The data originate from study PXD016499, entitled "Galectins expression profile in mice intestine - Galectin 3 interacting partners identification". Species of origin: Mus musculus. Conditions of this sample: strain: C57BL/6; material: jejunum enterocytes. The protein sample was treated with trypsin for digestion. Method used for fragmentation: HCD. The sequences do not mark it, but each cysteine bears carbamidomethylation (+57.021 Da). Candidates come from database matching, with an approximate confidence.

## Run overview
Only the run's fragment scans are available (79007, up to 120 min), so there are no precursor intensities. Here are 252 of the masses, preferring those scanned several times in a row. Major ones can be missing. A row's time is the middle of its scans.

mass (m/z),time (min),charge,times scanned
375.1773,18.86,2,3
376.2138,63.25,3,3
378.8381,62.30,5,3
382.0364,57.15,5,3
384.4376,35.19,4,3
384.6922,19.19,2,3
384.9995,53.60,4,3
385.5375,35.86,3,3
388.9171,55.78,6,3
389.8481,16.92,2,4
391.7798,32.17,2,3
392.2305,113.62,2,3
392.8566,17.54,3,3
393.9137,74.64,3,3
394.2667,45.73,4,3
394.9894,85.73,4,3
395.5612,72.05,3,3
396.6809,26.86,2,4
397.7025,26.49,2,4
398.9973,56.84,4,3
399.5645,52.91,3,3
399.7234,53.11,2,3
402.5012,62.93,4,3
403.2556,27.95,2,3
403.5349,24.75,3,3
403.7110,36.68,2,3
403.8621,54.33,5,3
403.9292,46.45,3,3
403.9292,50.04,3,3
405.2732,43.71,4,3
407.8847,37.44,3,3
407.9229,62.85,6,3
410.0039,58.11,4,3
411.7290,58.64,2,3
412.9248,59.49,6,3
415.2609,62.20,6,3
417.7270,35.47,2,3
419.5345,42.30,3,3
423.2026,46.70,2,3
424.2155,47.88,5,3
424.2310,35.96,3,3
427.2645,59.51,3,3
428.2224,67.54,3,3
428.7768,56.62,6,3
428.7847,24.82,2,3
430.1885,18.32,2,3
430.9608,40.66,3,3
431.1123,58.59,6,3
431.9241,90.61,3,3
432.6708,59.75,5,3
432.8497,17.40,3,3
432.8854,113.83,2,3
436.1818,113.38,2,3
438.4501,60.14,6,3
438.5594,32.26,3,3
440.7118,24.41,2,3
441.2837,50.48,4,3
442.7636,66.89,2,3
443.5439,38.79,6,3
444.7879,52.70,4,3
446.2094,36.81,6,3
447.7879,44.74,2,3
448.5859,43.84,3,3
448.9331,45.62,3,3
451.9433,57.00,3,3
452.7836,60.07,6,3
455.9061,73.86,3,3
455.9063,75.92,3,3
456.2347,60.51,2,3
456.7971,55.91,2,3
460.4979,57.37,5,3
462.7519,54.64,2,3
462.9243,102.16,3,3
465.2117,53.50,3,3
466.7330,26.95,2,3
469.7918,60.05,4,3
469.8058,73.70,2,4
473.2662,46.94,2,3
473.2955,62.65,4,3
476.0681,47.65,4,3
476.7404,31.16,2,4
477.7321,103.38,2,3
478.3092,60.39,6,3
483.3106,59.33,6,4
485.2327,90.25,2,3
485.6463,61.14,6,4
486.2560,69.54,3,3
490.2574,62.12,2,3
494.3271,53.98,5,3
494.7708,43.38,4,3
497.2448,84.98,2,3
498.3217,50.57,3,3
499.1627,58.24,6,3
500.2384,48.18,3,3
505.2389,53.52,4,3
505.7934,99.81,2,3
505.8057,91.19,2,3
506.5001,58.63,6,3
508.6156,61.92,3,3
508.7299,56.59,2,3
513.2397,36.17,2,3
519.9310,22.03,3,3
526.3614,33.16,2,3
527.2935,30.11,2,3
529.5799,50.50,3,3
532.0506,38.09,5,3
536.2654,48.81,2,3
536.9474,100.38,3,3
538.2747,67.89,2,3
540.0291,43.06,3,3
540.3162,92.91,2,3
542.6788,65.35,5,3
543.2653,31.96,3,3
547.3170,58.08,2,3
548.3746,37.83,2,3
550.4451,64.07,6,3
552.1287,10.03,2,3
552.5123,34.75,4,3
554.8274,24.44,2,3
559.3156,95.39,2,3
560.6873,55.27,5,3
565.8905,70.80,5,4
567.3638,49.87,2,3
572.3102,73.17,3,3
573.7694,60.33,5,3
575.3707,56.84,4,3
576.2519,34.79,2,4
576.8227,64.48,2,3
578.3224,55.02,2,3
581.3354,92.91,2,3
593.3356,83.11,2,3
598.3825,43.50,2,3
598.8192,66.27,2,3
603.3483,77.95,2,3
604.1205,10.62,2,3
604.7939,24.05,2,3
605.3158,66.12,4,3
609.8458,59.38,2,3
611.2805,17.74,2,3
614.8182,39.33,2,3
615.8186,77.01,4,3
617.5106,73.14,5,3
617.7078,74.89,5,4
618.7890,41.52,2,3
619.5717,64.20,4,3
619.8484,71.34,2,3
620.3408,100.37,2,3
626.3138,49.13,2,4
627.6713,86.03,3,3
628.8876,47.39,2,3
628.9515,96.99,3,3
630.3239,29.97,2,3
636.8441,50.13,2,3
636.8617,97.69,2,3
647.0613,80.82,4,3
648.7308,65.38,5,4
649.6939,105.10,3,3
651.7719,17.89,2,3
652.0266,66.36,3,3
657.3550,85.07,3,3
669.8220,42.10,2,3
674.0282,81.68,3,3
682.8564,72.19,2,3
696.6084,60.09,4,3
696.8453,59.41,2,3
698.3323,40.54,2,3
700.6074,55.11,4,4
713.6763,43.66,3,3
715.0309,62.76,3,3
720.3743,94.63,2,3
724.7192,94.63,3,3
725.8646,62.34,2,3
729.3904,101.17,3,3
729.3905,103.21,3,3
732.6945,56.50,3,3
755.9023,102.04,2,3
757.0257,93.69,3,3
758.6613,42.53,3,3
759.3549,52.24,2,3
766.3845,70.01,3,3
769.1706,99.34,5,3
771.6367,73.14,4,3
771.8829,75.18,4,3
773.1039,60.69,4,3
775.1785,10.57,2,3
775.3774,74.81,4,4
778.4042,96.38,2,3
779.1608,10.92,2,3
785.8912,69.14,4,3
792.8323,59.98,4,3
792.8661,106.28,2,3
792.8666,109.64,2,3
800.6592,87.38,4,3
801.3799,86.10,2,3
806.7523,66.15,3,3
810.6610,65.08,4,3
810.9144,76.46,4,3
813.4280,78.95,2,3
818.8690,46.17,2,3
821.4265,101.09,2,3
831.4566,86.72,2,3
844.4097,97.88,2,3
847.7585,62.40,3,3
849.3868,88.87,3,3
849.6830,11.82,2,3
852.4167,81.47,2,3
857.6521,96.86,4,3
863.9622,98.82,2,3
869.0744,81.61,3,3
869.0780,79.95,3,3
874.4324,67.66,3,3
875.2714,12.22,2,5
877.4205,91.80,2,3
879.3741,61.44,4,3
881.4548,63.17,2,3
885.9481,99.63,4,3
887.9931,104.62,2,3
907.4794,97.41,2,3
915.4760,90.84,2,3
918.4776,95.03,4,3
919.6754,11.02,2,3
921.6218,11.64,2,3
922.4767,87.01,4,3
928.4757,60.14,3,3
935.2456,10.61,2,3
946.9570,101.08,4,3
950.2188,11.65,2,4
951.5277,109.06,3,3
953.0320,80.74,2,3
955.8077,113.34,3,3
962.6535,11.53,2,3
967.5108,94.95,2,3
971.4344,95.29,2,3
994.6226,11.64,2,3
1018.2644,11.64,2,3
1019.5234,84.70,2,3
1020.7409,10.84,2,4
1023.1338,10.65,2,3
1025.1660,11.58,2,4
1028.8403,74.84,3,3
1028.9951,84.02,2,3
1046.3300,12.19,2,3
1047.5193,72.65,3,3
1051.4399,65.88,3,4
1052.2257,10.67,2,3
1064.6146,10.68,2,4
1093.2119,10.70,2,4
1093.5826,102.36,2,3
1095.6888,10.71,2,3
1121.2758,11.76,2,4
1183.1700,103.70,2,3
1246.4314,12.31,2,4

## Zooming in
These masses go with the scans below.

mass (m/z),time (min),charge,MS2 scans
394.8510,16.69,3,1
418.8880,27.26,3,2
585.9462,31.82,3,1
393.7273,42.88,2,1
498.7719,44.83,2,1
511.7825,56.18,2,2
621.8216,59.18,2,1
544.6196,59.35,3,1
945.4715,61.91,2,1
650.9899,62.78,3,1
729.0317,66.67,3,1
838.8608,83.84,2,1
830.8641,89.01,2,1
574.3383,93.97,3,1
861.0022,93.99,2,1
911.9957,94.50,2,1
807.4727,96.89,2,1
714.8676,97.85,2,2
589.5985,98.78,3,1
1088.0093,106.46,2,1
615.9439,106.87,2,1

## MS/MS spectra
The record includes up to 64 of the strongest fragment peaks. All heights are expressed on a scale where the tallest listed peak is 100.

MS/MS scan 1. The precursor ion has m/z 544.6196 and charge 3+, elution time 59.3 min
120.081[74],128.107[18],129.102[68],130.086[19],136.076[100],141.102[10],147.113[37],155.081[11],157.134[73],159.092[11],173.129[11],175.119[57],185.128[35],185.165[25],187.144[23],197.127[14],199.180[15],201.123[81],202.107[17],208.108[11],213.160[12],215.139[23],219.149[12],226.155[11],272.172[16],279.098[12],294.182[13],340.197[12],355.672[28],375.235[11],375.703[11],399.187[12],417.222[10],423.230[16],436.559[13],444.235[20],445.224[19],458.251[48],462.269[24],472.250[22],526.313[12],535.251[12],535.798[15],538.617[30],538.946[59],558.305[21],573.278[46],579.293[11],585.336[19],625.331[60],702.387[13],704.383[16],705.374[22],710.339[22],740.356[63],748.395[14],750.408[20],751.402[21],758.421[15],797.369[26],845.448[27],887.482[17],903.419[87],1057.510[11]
Marked peaks:
  120.081 immonium F
  159.092 immonium W
  175.119 y1
  208.108 b2-18
  272.172 y2
  355.672 y5^2
  399.187 y6^2
  436.559 y10^3
  444.235 b4-18
  445.224 b4-17
  458.251 y3
  538.617 parent-18^3
  538.946 parent-17^3
  558.305 b5-17
  573.278 y4
  579.293 b10-17^2
  704.383 b6-18
  705.374 b6-17
  710.339 y5
  797.369 y6
Suggested sequence: QPVHIFLSHDWPR
Probability: 0.99

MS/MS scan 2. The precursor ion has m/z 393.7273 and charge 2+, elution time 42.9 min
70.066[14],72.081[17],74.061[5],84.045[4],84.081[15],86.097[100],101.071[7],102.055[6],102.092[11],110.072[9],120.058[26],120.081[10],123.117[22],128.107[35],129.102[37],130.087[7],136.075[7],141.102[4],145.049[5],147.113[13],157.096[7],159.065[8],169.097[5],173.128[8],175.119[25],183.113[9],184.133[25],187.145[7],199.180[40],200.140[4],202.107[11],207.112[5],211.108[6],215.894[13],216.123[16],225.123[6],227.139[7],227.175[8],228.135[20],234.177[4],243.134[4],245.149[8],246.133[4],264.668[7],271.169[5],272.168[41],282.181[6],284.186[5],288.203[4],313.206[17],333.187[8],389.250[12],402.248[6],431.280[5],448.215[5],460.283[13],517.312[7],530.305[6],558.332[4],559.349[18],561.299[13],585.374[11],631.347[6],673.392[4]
Marked peaks:
  70.066 immonium P
  74.061 immonium T
  84.081 immonium K-17
  86.097 immonium L/I
  175.119 y1
  333.187 y3
  448.215 y4
Suggested sequence: KLPDGTR
Probability: 0.30
Other possibilities: anything else [0.70]

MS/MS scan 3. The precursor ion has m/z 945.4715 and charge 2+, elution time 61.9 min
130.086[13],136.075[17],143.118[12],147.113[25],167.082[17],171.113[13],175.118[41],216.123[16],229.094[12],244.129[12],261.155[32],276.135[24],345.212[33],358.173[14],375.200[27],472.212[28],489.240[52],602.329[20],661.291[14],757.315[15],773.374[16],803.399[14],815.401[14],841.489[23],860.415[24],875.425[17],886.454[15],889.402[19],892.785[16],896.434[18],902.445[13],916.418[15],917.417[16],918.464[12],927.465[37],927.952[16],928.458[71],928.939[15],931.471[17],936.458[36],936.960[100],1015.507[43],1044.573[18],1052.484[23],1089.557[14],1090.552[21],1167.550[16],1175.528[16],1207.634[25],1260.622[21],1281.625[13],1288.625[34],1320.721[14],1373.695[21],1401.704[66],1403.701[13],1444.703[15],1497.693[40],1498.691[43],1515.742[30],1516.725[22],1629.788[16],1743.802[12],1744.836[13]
Marked peaks:
  130.086 y1-17
  147.113 y1
  229.094 int NN
  244.129 y2-17
  261.155 y2
  358.173 y3-17
  375.200 y3
  472.212 y4-17
  489.240 y4
  602.329 y5
  773.374 b7
  815.401 b14^2
  875.425 y7
  886.454 b8
  936.458 parent-18^2
  936.960 parent-17^2
  1015.507 b9
  1175.528 b10
  1260.622 a11
  1288.625 b11
  1401.704 b12
  1498.691 b13-17
  1515.742 b13
  1629.788 b14
  1743.802 b15
Suggested sequence: VGETETRLECLLNNNK
Probability: 0.99

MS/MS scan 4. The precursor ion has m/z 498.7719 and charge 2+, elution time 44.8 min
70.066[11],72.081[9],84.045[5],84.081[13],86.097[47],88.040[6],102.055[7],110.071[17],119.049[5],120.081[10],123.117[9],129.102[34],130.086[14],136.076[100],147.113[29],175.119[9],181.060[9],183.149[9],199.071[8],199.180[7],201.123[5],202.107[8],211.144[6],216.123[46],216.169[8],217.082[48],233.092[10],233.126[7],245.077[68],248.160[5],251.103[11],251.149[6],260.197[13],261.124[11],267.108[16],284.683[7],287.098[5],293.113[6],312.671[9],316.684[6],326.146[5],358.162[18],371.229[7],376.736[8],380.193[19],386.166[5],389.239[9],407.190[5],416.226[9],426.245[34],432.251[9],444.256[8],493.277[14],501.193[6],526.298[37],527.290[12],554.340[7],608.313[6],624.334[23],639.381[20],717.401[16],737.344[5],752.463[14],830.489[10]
Marked peaks:
  84.045 immonium E-18
  84.081 immonium K-17
  86.097 immonium L/I
  88.040 a1
  102.055 immonium E
  110.071 immonium H
  129.102 y1-18
  130.086 y1-17
  147.113 y1
  217.082 a2
  245.077 b2
  260.197 y2
  358.162 b3
  371.229 y3-18
  376.736 y6^2
  380.193 int IHE
  389.239 y3
  432.251 y7-18^2
  493.277 int ELIH
  526.298 y4
  639.381 y5
  737.344 b6
  752.463 y6
Suggested sequence: DELIHELK
Probability: 0.99

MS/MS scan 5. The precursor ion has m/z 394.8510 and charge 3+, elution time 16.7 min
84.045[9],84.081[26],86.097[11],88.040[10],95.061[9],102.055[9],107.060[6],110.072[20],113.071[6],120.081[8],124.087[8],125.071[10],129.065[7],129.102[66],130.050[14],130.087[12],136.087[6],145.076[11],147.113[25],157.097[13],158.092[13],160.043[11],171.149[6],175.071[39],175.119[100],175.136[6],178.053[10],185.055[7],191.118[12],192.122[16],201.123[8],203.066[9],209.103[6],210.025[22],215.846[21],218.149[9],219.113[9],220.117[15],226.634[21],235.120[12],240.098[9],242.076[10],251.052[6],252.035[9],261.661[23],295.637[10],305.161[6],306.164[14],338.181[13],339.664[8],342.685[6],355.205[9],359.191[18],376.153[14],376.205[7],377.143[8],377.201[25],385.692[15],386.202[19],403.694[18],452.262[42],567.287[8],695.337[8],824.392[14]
Marked peaks:
  84.045 immonium E-18
  84.081 immonium K-17
  88.040 a1
  102.055 immonium E
  110.072 immonium H
  129.102 y1-18
  130.087 y1-17
  147.113 y1
  175.071 a2
  185.055 b2-18
  201.123 y2-17
  203.066 b2
  218.149 y2
  226.634 y4^2
  242.076 b3-18
  338.181 y3-17
  339.664 y6-17^2
  355.205 y3
  403.694 y7-18^2
  452.262 y4
  567.287 y5
  695.337 y6
  824.392 y7
Suggested sequence: DSGVEQDPHAK
Probability: 0.99

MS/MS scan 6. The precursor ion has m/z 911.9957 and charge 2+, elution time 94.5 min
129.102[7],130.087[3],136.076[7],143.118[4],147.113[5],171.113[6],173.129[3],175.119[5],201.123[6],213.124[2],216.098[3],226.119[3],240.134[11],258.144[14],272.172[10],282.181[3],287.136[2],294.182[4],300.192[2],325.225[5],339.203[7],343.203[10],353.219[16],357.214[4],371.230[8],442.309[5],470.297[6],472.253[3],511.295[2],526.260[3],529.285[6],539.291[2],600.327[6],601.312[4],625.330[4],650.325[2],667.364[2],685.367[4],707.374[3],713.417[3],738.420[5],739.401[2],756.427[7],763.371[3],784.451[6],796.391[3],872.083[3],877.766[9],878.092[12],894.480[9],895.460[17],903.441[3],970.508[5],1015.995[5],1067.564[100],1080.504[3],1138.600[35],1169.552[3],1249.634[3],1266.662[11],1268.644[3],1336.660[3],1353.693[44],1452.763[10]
Marked peaks:
  143.118 a2
  171.113 b2
  173.129 int LS-28
  175.119 y1
  201.123 int LS
  216.098 int SQ
  226.119 int APG
  240.134 b3-18
  258.144 b3
  272.172 y2
  282.181 int SLV-18
  287.136 int SQA
  300.192 int SLV
  353.219 b4-18
  371.230 b4
  470.297 b5
  529.285 y4
  600.327 y5
  713.417 y6
  738.420 b8-18
  739.401 b8-17
  756.427 b8
  784.451 y7
  970.508 y9
  1067.564 y10
  1138.600 y11
  1249.634 y12-17
  1266.662 y12
  1336.660 y13-17
  1353.693 y13
  1452.763 y14
Suggested sequence: GLSLVSQAPGEALAWAPR
Probability: 0.99

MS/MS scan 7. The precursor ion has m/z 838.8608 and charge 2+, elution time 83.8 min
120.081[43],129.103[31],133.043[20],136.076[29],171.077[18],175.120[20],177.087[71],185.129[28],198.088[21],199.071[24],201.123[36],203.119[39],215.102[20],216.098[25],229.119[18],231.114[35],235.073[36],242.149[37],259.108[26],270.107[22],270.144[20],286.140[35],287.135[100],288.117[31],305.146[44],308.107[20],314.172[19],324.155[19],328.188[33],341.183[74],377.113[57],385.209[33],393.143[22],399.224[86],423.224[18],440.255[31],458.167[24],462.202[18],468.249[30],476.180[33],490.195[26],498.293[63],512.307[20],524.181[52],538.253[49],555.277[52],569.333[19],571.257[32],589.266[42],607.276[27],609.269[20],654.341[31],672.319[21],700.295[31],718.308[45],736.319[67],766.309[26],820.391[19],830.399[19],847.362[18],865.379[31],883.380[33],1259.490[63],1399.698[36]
Marked peaks:
  120.081 immonium F
  133.043 immonium C(cam)
  171.077 b2-64
  177.087 y2
  235.073 b2
  287.135 y3-18
  288.117 y3-17
  305.146 y3
  377.113 int CTD
  393.143 b4
  476.180 b5-18
  490.195 int CTDI
  524.181 int FCTD
  589.266 b6-18
  607.276 b6
  672.319 b7-64
  718.308 b7-18
  736.319 b7
  865.379 b8-18
  883.380 b8
  1259.490 b11
Suggested sequence: M(ox)SGTTLEFCTDIQSA
Probability: 0.99

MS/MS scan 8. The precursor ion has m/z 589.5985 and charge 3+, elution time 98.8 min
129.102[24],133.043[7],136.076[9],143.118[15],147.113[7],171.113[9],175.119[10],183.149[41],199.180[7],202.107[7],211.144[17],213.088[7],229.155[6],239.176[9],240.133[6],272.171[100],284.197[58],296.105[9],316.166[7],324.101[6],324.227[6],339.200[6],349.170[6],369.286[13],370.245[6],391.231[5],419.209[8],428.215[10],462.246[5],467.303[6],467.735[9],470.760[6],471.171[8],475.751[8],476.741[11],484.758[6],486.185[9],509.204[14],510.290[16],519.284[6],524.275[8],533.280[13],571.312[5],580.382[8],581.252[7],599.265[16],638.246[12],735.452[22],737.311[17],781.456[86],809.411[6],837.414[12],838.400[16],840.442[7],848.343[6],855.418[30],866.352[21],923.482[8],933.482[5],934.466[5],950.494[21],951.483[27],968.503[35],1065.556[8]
Marked peaks:
  129.102 y1-18
  133.043 immonium C(cam)
  136.076 immonium Y
  143.118 a2
  147.113 y1
  171.113 b2
  349.170 y3
  509.204 y4
  638.246 y5
  737.311 y6
  848.343 y7-18
  866.352 y7
Suggested sequence: GICYFFIEVECSDK
Probability: 0.90

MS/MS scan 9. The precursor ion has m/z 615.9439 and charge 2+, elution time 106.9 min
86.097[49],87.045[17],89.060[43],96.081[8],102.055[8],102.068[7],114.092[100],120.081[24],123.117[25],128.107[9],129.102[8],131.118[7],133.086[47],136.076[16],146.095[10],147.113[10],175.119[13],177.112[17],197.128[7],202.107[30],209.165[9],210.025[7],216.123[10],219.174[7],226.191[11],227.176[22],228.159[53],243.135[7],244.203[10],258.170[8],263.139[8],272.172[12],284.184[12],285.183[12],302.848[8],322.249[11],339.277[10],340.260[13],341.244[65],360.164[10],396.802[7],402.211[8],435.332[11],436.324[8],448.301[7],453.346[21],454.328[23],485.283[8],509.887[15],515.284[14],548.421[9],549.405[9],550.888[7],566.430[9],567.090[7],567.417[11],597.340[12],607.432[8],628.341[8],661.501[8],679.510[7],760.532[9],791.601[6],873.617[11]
Marked peaks:
  86.097 immonium L/I
  209.165 b2-18
  227.176 b2
  322.249 b3-18
  340.260 b3
  435.332 b4-18
  453.346 b4
  548.421 b5-18
  566.430 b5
  607.432 parent-17^2
  661.501 b6-18
  679.510 b6
Suggested sequence: LLLLLLLLLPP
Probability: 0.75
Other possibilities: anything else [0.25]

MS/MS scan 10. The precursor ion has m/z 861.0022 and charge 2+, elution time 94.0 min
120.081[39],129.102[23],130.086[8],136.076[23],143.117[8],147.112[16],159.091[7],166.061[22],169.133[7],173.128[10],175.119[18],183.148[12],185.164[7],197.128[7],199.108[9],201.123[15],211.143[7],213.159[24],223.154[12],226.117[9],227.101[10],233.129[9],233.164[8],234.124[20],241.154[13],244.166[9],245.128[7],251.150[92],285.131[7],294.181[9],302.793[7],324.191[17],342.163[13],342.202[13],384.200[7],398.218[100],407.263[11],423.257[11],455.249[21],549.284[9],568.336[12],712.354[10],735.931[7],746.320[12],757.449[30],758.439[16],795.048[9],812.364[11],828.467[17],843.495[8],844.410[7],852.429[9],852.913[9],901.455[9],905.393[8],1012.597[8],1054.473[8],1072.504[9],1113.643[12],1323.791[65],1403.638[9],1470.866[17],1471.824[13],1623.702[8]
Marked peaks:
  120.081 immonium F
  129.102 y1-18
  130.086 y1-17
  147.112 y1
  173.128 int IS-28
  183.148 int PI-28
  201.123 int IS
  211.143 int PI
  223.154 a2
  245.128 int FP
  251.150 b2
  398.218 b3
  735.931 y14^2
  757.449 y7
  828.467 y8
  1012.597 y10
  1113.643 y11
  1323.791 y13
  1470.866 y14
Suggested sequence: IHFPITALAPIISAEK
Probability: 0.90

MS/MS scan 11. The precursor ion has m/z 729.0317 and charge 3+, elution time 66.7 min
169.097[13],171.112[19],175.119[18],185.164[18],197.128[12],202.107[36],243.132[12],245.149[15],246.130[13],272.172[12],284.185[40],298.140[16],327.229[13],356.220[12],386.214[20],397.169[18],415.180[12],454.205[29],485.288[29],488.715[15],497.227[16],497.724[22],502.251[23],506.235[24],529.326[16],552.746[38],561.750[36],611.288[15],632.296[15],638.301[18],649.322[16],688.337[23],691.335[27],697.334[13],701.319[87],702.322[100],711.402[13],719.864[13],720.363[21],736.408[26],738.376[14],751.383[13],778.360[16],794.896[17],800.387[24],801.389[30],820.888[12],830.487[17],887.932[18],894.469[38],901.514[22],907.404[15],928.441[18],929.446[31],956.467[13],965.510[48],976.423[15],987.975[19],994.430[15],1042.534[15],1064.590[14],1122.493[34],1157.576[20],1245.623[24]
Marked peaks:
  175.119 y1
  272.172 y2
  386.214 y4
  638.301 y6
  688.337 y13^2
  691.335 y19^3
  751.383 y7
  794.896 y15^2
  887.932 y16^2
  987.975 y18^2
Suggested sequence: LPAEWNVLGTDHTLHDGGPR
Probability: 0.90

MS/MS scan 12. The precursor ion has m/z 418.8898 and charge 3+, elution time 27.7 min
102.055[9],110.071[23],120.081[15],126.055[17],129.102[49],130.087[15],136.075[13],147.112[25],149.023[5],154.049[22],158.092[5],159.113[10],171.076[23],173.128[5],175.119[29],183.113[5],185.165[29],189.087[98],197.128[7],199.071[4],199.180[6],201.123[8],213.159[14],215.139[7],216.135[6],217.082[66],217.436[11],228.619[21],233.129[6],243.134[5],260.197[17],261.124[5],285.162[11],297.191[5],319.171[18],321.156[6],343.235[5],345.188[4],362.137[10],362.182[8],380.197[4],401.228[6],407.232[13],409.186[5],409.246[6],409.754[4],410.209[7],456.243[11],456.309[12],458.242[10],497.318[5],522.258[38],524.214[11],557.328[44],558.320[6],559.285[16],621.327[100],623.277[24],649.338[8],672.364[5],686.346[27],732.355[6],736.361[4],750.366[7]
Marked peaks:
  110.071 immonium H
  158.092 y1-17
  175.119 y1
  228.619 y4^2
  285.162 y5^2
  319.171 y3
  686.346 b6
Suggested sequence: RDSVLDIHGSR
Probability: 0.90

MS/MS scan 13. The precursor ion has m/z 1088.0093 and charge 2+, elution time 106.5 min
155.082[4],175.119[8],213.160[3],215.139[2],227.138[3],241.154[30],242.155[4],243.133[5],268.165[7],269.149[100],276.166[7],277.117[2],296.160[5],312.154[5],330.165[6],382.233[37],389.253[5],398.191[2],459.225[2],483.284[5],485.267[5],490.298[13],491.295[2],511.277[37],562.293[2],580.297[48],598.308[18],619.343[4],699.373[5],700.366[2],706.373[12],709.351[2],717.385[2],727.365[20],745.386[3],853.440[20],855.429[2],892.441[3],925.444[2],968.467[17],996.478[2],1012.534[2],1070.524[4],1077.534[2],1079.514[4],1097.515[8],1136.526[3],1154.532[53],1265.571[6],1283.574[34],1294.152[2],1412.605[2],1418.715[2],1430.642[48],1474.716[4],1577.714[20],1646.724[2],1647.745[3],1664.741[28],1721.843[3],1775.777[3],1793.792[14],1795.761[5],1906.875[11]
Marked peaks:
  175.119 y1
  215.139 int TL
  241.154 a2
  243.133 int EI
  269.149 b2
  276.166 y2
  277.117 int FE
  312.154 int IES-18
  330.165 int IES
  382.233 b3
  389.253 y3
  483.284 a4
  490.298 y4
  511.277 b4
  580.297 b5-18
  598.308 b5
  619.343 y5
  706.373 y6
  727.365 b6-18
  853.440 y7
  892.441 b7
  968.467 y8
  1097.515 y9
  1136.526 y10-18
  1154.532 y10
  1265.571 y11-18
  1283.574 y11
  1430.642 y12
  1577.714 y13
  1646.724 y14-18
  1664.741 y14
  1775.777 y15-18
  1793.792 y15
  1906.875 y16
Suggested sequence: (+26)-IEIESFFEGEDFSETLTR
Probability: 0.90

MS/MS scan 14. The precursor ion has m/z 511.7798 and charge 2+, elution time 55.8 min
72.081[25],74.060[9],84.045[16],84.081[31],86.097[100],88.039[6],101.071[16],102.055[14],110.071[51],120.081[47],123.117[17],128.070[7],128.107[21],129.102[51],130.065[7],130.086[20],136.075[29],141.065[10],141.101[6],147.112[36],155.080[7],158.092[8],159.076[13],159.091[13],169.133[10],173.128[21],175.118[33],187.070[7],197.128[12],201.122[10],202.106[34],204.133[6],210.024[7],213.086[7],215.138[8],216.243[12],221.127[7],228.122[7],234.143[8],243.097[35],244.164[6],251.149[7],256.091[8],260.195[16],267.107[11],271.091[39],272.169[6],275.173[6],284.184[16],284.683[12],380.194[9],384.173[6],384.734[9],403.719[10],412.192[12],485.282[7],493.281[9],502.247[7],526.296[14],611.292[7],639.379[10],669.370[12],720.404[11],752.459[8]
Compared with scan 4, the neutral mass is about 26.02 Da heavier. The peaks in common include that scan's y1, y2, y4, y5 and y6. Moved by the same mass: scan 4's b2 to 271.091, b3 to 384.173.
Marked peaks:
  84.045 immonium E-18
  84.081 immonium K-17
  86.097 immonium L/I
  88.039 immonium D
  102.055 immonium E
  110.071 immonium H
  129.102 y1-18
  130.086 y1-17
  147.112 y1
  243.097 a2
  260.195 y2
  271.091 b2
  384.173 b3
  526.296 y4
  639.379 y5
  752.459 y6
Suggested sequence: (+26)-DELIHELK
Probability: 0.80
Other possibilities: anything else [0.20]

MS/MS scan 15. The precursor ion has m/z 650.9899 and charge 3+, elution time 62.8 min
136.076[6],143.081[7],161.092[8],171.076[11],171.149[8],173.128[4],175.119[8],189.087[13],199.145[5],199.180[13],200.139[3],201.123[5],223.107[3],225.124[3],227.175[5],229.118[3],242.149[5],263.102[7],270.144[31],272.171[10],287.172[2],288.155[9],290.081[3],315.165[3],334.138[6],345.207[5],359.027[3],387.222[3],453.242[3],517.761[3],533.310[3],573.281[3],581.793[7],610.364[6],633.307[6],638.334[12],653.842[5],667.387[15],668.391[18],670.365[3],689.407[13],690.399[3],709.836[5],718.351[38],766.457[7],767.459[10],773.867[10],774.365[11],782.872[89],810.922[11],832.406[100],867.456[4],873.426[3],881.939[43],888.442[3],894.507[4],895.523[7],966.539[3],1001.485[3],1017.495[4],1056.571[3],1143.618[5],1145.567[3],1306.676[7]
Marked peaks:
  161.092 a2
  171.076 b2-18
  171.149 int VV-28
  173.128 int TV-28
  175.119 y1
  189.087 b2
  199.145 int VV
  201.123 int TV
  229.118 int VE
  242.149 int LQ
  270.144 b3-18
  288.155 b3
  290.081 int EC
  345.207 y6^2
  387.222 b4
  453.242 y8^2
  517.761 y9^2
  573.281 y10-17^2
  581.793 y10^2
  638.334 y11^2
  689.407 y6
  709.836 y12-17^2
  718.351 y12^2
  773.867 y13-18^2
  774.365 y13-17^2
  782.872 y13^2
  832.406 y14^2
  873.426 y15-17^2
  881.939 y15^2
  1017.495 y9-17
Suggested sequence: STVVECLQETDASLSRR
Probability: 0.99
Another precursor seems to contribute: FDAAQVGPQIPR (2+, m/z 649.85): b2 263.102, y2 272.171, b3 334.138, y5 610.364, y6 667.387, y7 766.457

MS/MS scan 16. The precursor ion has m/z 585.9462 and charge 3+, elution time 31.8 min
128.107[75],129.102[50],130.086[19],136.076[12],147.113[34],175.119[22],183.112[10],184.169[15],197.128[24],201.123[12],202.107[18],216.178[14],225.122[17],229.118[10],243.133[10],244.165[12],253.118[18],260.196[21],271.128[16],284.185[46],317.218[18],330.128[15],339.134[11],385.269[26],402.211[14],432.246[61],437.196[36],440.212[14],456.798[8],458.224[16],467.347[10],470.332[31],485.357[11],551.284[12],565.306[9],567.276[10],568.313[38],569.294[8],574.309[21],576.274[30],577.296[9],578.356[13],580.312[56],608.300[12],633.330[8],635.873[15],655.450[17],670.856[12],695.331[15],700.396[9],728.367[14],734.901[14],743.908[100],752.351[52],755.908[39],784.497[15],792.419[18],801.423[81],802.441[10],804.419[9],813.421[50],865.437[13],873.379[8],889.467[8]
Marked peaks: no ion series assigned
Suggested sequence: not identified

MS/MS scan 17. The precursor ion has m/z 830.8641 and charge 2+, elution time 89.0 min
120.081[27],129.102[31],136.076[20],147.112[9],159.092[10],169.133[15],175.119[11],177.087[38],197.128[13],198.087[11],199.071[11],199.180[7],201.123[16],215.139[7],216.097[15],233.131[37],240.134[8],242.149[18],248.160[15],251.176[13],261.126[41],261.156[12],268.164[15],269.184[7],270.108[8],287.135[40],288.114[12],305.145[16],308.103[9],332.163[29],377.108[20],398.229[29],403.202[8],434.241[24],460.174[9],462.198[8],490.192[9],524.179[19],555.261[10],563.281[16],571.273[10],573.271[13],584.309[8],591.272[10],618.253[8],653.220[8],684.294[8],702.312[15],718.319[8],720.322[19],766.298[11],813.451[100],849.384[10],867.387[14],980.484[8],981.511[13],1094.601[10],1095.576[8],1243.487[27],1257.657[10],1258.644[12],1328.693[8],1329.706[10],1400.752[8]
Relative to scan 7, this peptide measures about 15.99 Da lighter. The peaks in common include that scan's y2 and y3. Moved by the same mass: scan 7's b6 to 591.272, b7 to 720.322, b8 to 867.387, b11 to 1243.487.
Marked peaks:
  120.081 immonium F
  177.087 y2
  287.135 y3-18
  288.114 y3-17
  305.145 y3
  377.108 int CTD
  490.192 int CTDI
  524.179 int FCTD
  563.281 a6
  573.271 b6-18
  591.272 b6
  702.312 b7-18
  720.322 b7
  849.384 b8-18
  867.387 b8
  1243.487 b11
Suggested sequence: MSGTTLEFCTDIQSA
Probability: 0.90

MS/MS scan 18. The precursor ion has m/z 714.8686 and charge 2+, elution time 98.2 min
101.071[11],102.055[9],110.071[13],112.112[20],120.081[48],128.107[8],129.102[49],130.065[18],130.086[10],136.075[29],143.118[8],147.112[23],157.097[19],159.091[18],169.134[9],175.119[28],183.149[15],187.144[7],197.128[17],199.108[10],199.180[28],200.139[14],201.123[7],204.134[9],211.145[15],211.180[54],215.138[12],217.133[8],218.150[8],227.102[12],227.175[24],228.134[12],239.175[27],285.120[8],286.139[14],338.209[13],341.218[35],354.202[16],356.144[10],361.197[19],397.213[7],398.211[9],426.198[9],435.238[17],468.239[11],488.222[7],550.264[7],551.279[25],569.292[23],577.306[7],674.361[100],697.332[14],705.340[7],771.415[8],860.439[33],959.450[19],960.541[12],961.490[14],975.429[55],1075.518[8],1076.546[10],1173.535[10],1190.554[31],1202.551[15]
Marked peaks:
  136.075 immonium Y
  159.091 immonium W
  175.119 y1
  211.180 a2
  239.175 b2
  354.202 b3
  435.238 y3
  468.239 b4
  551.279 b5-18
  569.292 b5
  577.306 y5
  674.361 y6
  860.439 y7
  961.490 y8
  1075.518 y9
  1173.535 y10-17
  1190.554 y10
Suggested sequence: (+26)-VLDNTWPAAPYR
Probability: 0.85
Other possibilities: anything else [0.15]

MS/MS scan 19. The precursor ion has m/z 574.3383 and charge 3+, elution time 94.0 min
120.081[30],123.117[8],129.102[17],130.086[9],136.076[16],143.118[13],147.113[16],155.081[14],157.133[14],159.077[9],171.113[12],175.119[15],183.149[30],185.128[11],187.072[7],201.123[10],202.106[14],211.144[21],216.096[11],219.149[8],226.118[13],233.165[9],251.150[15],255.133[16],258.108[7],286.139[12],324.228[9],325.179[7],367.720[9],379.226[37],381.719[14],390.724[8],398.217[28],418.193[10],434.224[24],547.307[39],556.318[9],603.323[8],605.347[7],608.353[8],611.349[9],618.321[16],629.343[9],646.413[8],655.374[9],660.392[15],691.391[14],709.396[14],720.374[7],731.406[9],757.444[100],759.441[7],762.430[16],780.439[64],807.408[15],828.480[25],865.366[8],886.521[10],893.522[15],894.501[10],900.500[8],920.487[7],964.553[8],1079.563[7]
Same neutral mass as scan 10, at another charge and at about the same time. Recurring here: scan 10's b2, b3, y1, y7 and y8.
Marked peaks:
  120.081 immonium F
  129.102 y1-18
  130.086 y1-17
  147.113 y1
  157.133 int AL-28
  159.077 int SA
  183.149 int PI-28
  185.128 int AL
  201.123 int IS
  211.144 int PI
  251.150 b2
  324.228 int PII
  379.226 y7^2
  381.719 b7-18^2
  390.724 b7^2
  398.217 b3
  434.224 y4
  547.307 y5
  608.353 b5
  660.392 y6
  691.391 b6-18
  709.396 b6
  757.444 y7
  762.430 b7-18
  780.439 b7
  828.480 y8
  893.522 b8
  964.553 b9
Suggested sequence: IHFPITALAPIISAEK
Probability: 0.99
Another precursor seems to contribute: VADALANAAGHLDDLPGALSALSDLHAHK (5+, m/z 573.50): b2 171.113, b3 286.139, y5 605.347, y6 720.374, y7 807.408, y8 920.487

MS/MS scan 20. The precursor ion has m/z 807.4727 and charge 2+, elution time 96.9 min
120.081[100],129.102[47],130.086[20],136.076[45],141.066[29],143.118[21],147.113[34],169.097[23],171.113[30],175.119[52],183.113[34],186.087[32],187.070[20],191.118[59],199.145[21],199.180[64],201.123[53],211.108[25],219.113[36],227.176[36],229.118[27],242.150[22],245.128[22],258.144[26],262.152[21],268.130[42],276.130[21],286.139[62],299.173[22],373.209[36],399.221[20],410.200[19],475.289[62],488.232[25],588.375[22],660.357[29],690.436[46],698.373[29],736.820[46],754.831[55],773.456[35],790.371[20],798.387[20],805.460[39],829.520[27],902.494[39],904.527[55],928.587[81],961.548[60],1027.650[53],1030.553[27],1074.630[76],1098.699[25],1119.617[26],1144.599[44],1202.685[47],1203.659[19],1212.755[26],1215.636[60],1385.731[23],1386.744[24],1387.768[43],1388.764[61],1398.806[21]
Marked peaks:
  120.081 immonium F
  175.119 y1
  199.180 a2
  227.176 b2
  299.173 int IGQ
  690.436 y6
  805.460 y7
  904.527 y8
  1074.630 y10
  1202.685 y11
  1387.768 y13
  1388.764 y13 M+1
Suggested sequence: LIGQQGLVDGVFLVR
Probability: 0.99

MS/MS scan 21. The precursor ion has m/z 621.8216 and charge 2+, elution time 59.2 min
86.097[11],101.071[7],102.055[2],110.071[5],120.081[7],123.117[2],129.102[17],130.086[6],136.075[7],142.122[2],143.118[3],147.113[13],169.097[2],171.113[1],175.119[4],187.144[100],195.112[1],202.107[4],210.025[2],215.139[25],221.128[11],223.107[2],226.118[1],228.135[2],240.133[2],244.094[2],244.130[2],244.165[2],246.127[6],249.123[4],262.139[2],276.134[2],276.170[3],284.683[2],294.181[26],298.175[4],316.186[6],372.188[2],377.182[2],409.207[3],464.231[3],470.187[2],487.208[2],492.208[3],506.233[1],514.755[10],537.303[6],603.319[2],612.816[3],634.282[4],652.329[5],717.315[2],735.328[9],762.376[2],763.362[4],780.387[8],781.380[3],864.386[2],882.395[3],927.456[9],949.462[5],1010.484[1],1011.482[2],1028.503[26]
Marked peaks:
  86.097 immonium L/I
  101.071 immonium Q
  120.081 immonium F
  129.102 y1-18
  130.086 y1-17
  147.113 y1
  187.144 a2
  215.139 b2
  221.128 int TF-28
  244.094 int QD
  244.130 int DK
  249.123 int TF
  276.134 int FQ
  276.170 y2-18
  294.181 y2
  298.175 b3-18
  316.186 b3
  372.188 int QDK
  377.182 int TFQ
  409.207 y3
  464.231 y7^2
  492.208 int TFQD
  514.755 y8^2
  537.303 y4
  612.816 parent-18^2
  652.329 y5
  762.376 y6-18
  763.362 y6-17
  780.387 y6
  927.456 y7
  949.462 b8
  1010.484 y8-18
  1011.482 y8-17
  1028.503 y8
Suggested sequence: TITFQDKDFK
Probability: 0.99

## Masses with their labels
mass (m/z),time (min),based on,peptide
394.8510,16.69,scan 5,DSGVEQDPHAK
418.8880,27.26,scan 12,RDSVLDIHGSR
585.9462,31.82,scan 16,unlabelled
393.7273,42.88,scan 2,KLPDGTR (only a guess)
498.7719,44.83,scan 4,DELIHELK
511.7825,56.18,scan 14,(+26)-DELIHELK (uncertain)
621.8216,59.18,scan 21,TITFQDKDFK
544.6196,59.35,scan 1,QPVHIFLSHDWPR
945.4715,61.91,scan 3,VGETETRLECLLNNNK
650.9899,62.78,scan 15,STVVECLQETDASLSRR
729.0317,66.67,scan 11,LPAEWNVLGTDHTLHDGGPR
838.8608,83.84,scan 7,M(ox)SGTTLEFCTDIQSA
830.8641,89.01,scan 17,MSGTTLEFCTDIQSA
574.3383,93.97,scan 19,IHFPITALAPIISAEK
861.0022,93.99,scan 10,IHFPITALAPIISAEK
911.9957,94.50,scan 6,GLSLVSQAPGEALAWAPR
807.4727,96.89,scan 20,LIGQQGLVDGVFLVR
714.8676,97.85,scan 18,(+26)-VLDNTWPAAPYR
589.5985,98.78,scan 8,GICYFFIEVECSDK
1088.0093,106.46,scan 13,(+26)-IEIESFFEGEDFSETLTR
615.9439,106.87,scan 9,LLLLLLLLLPP (uncertain)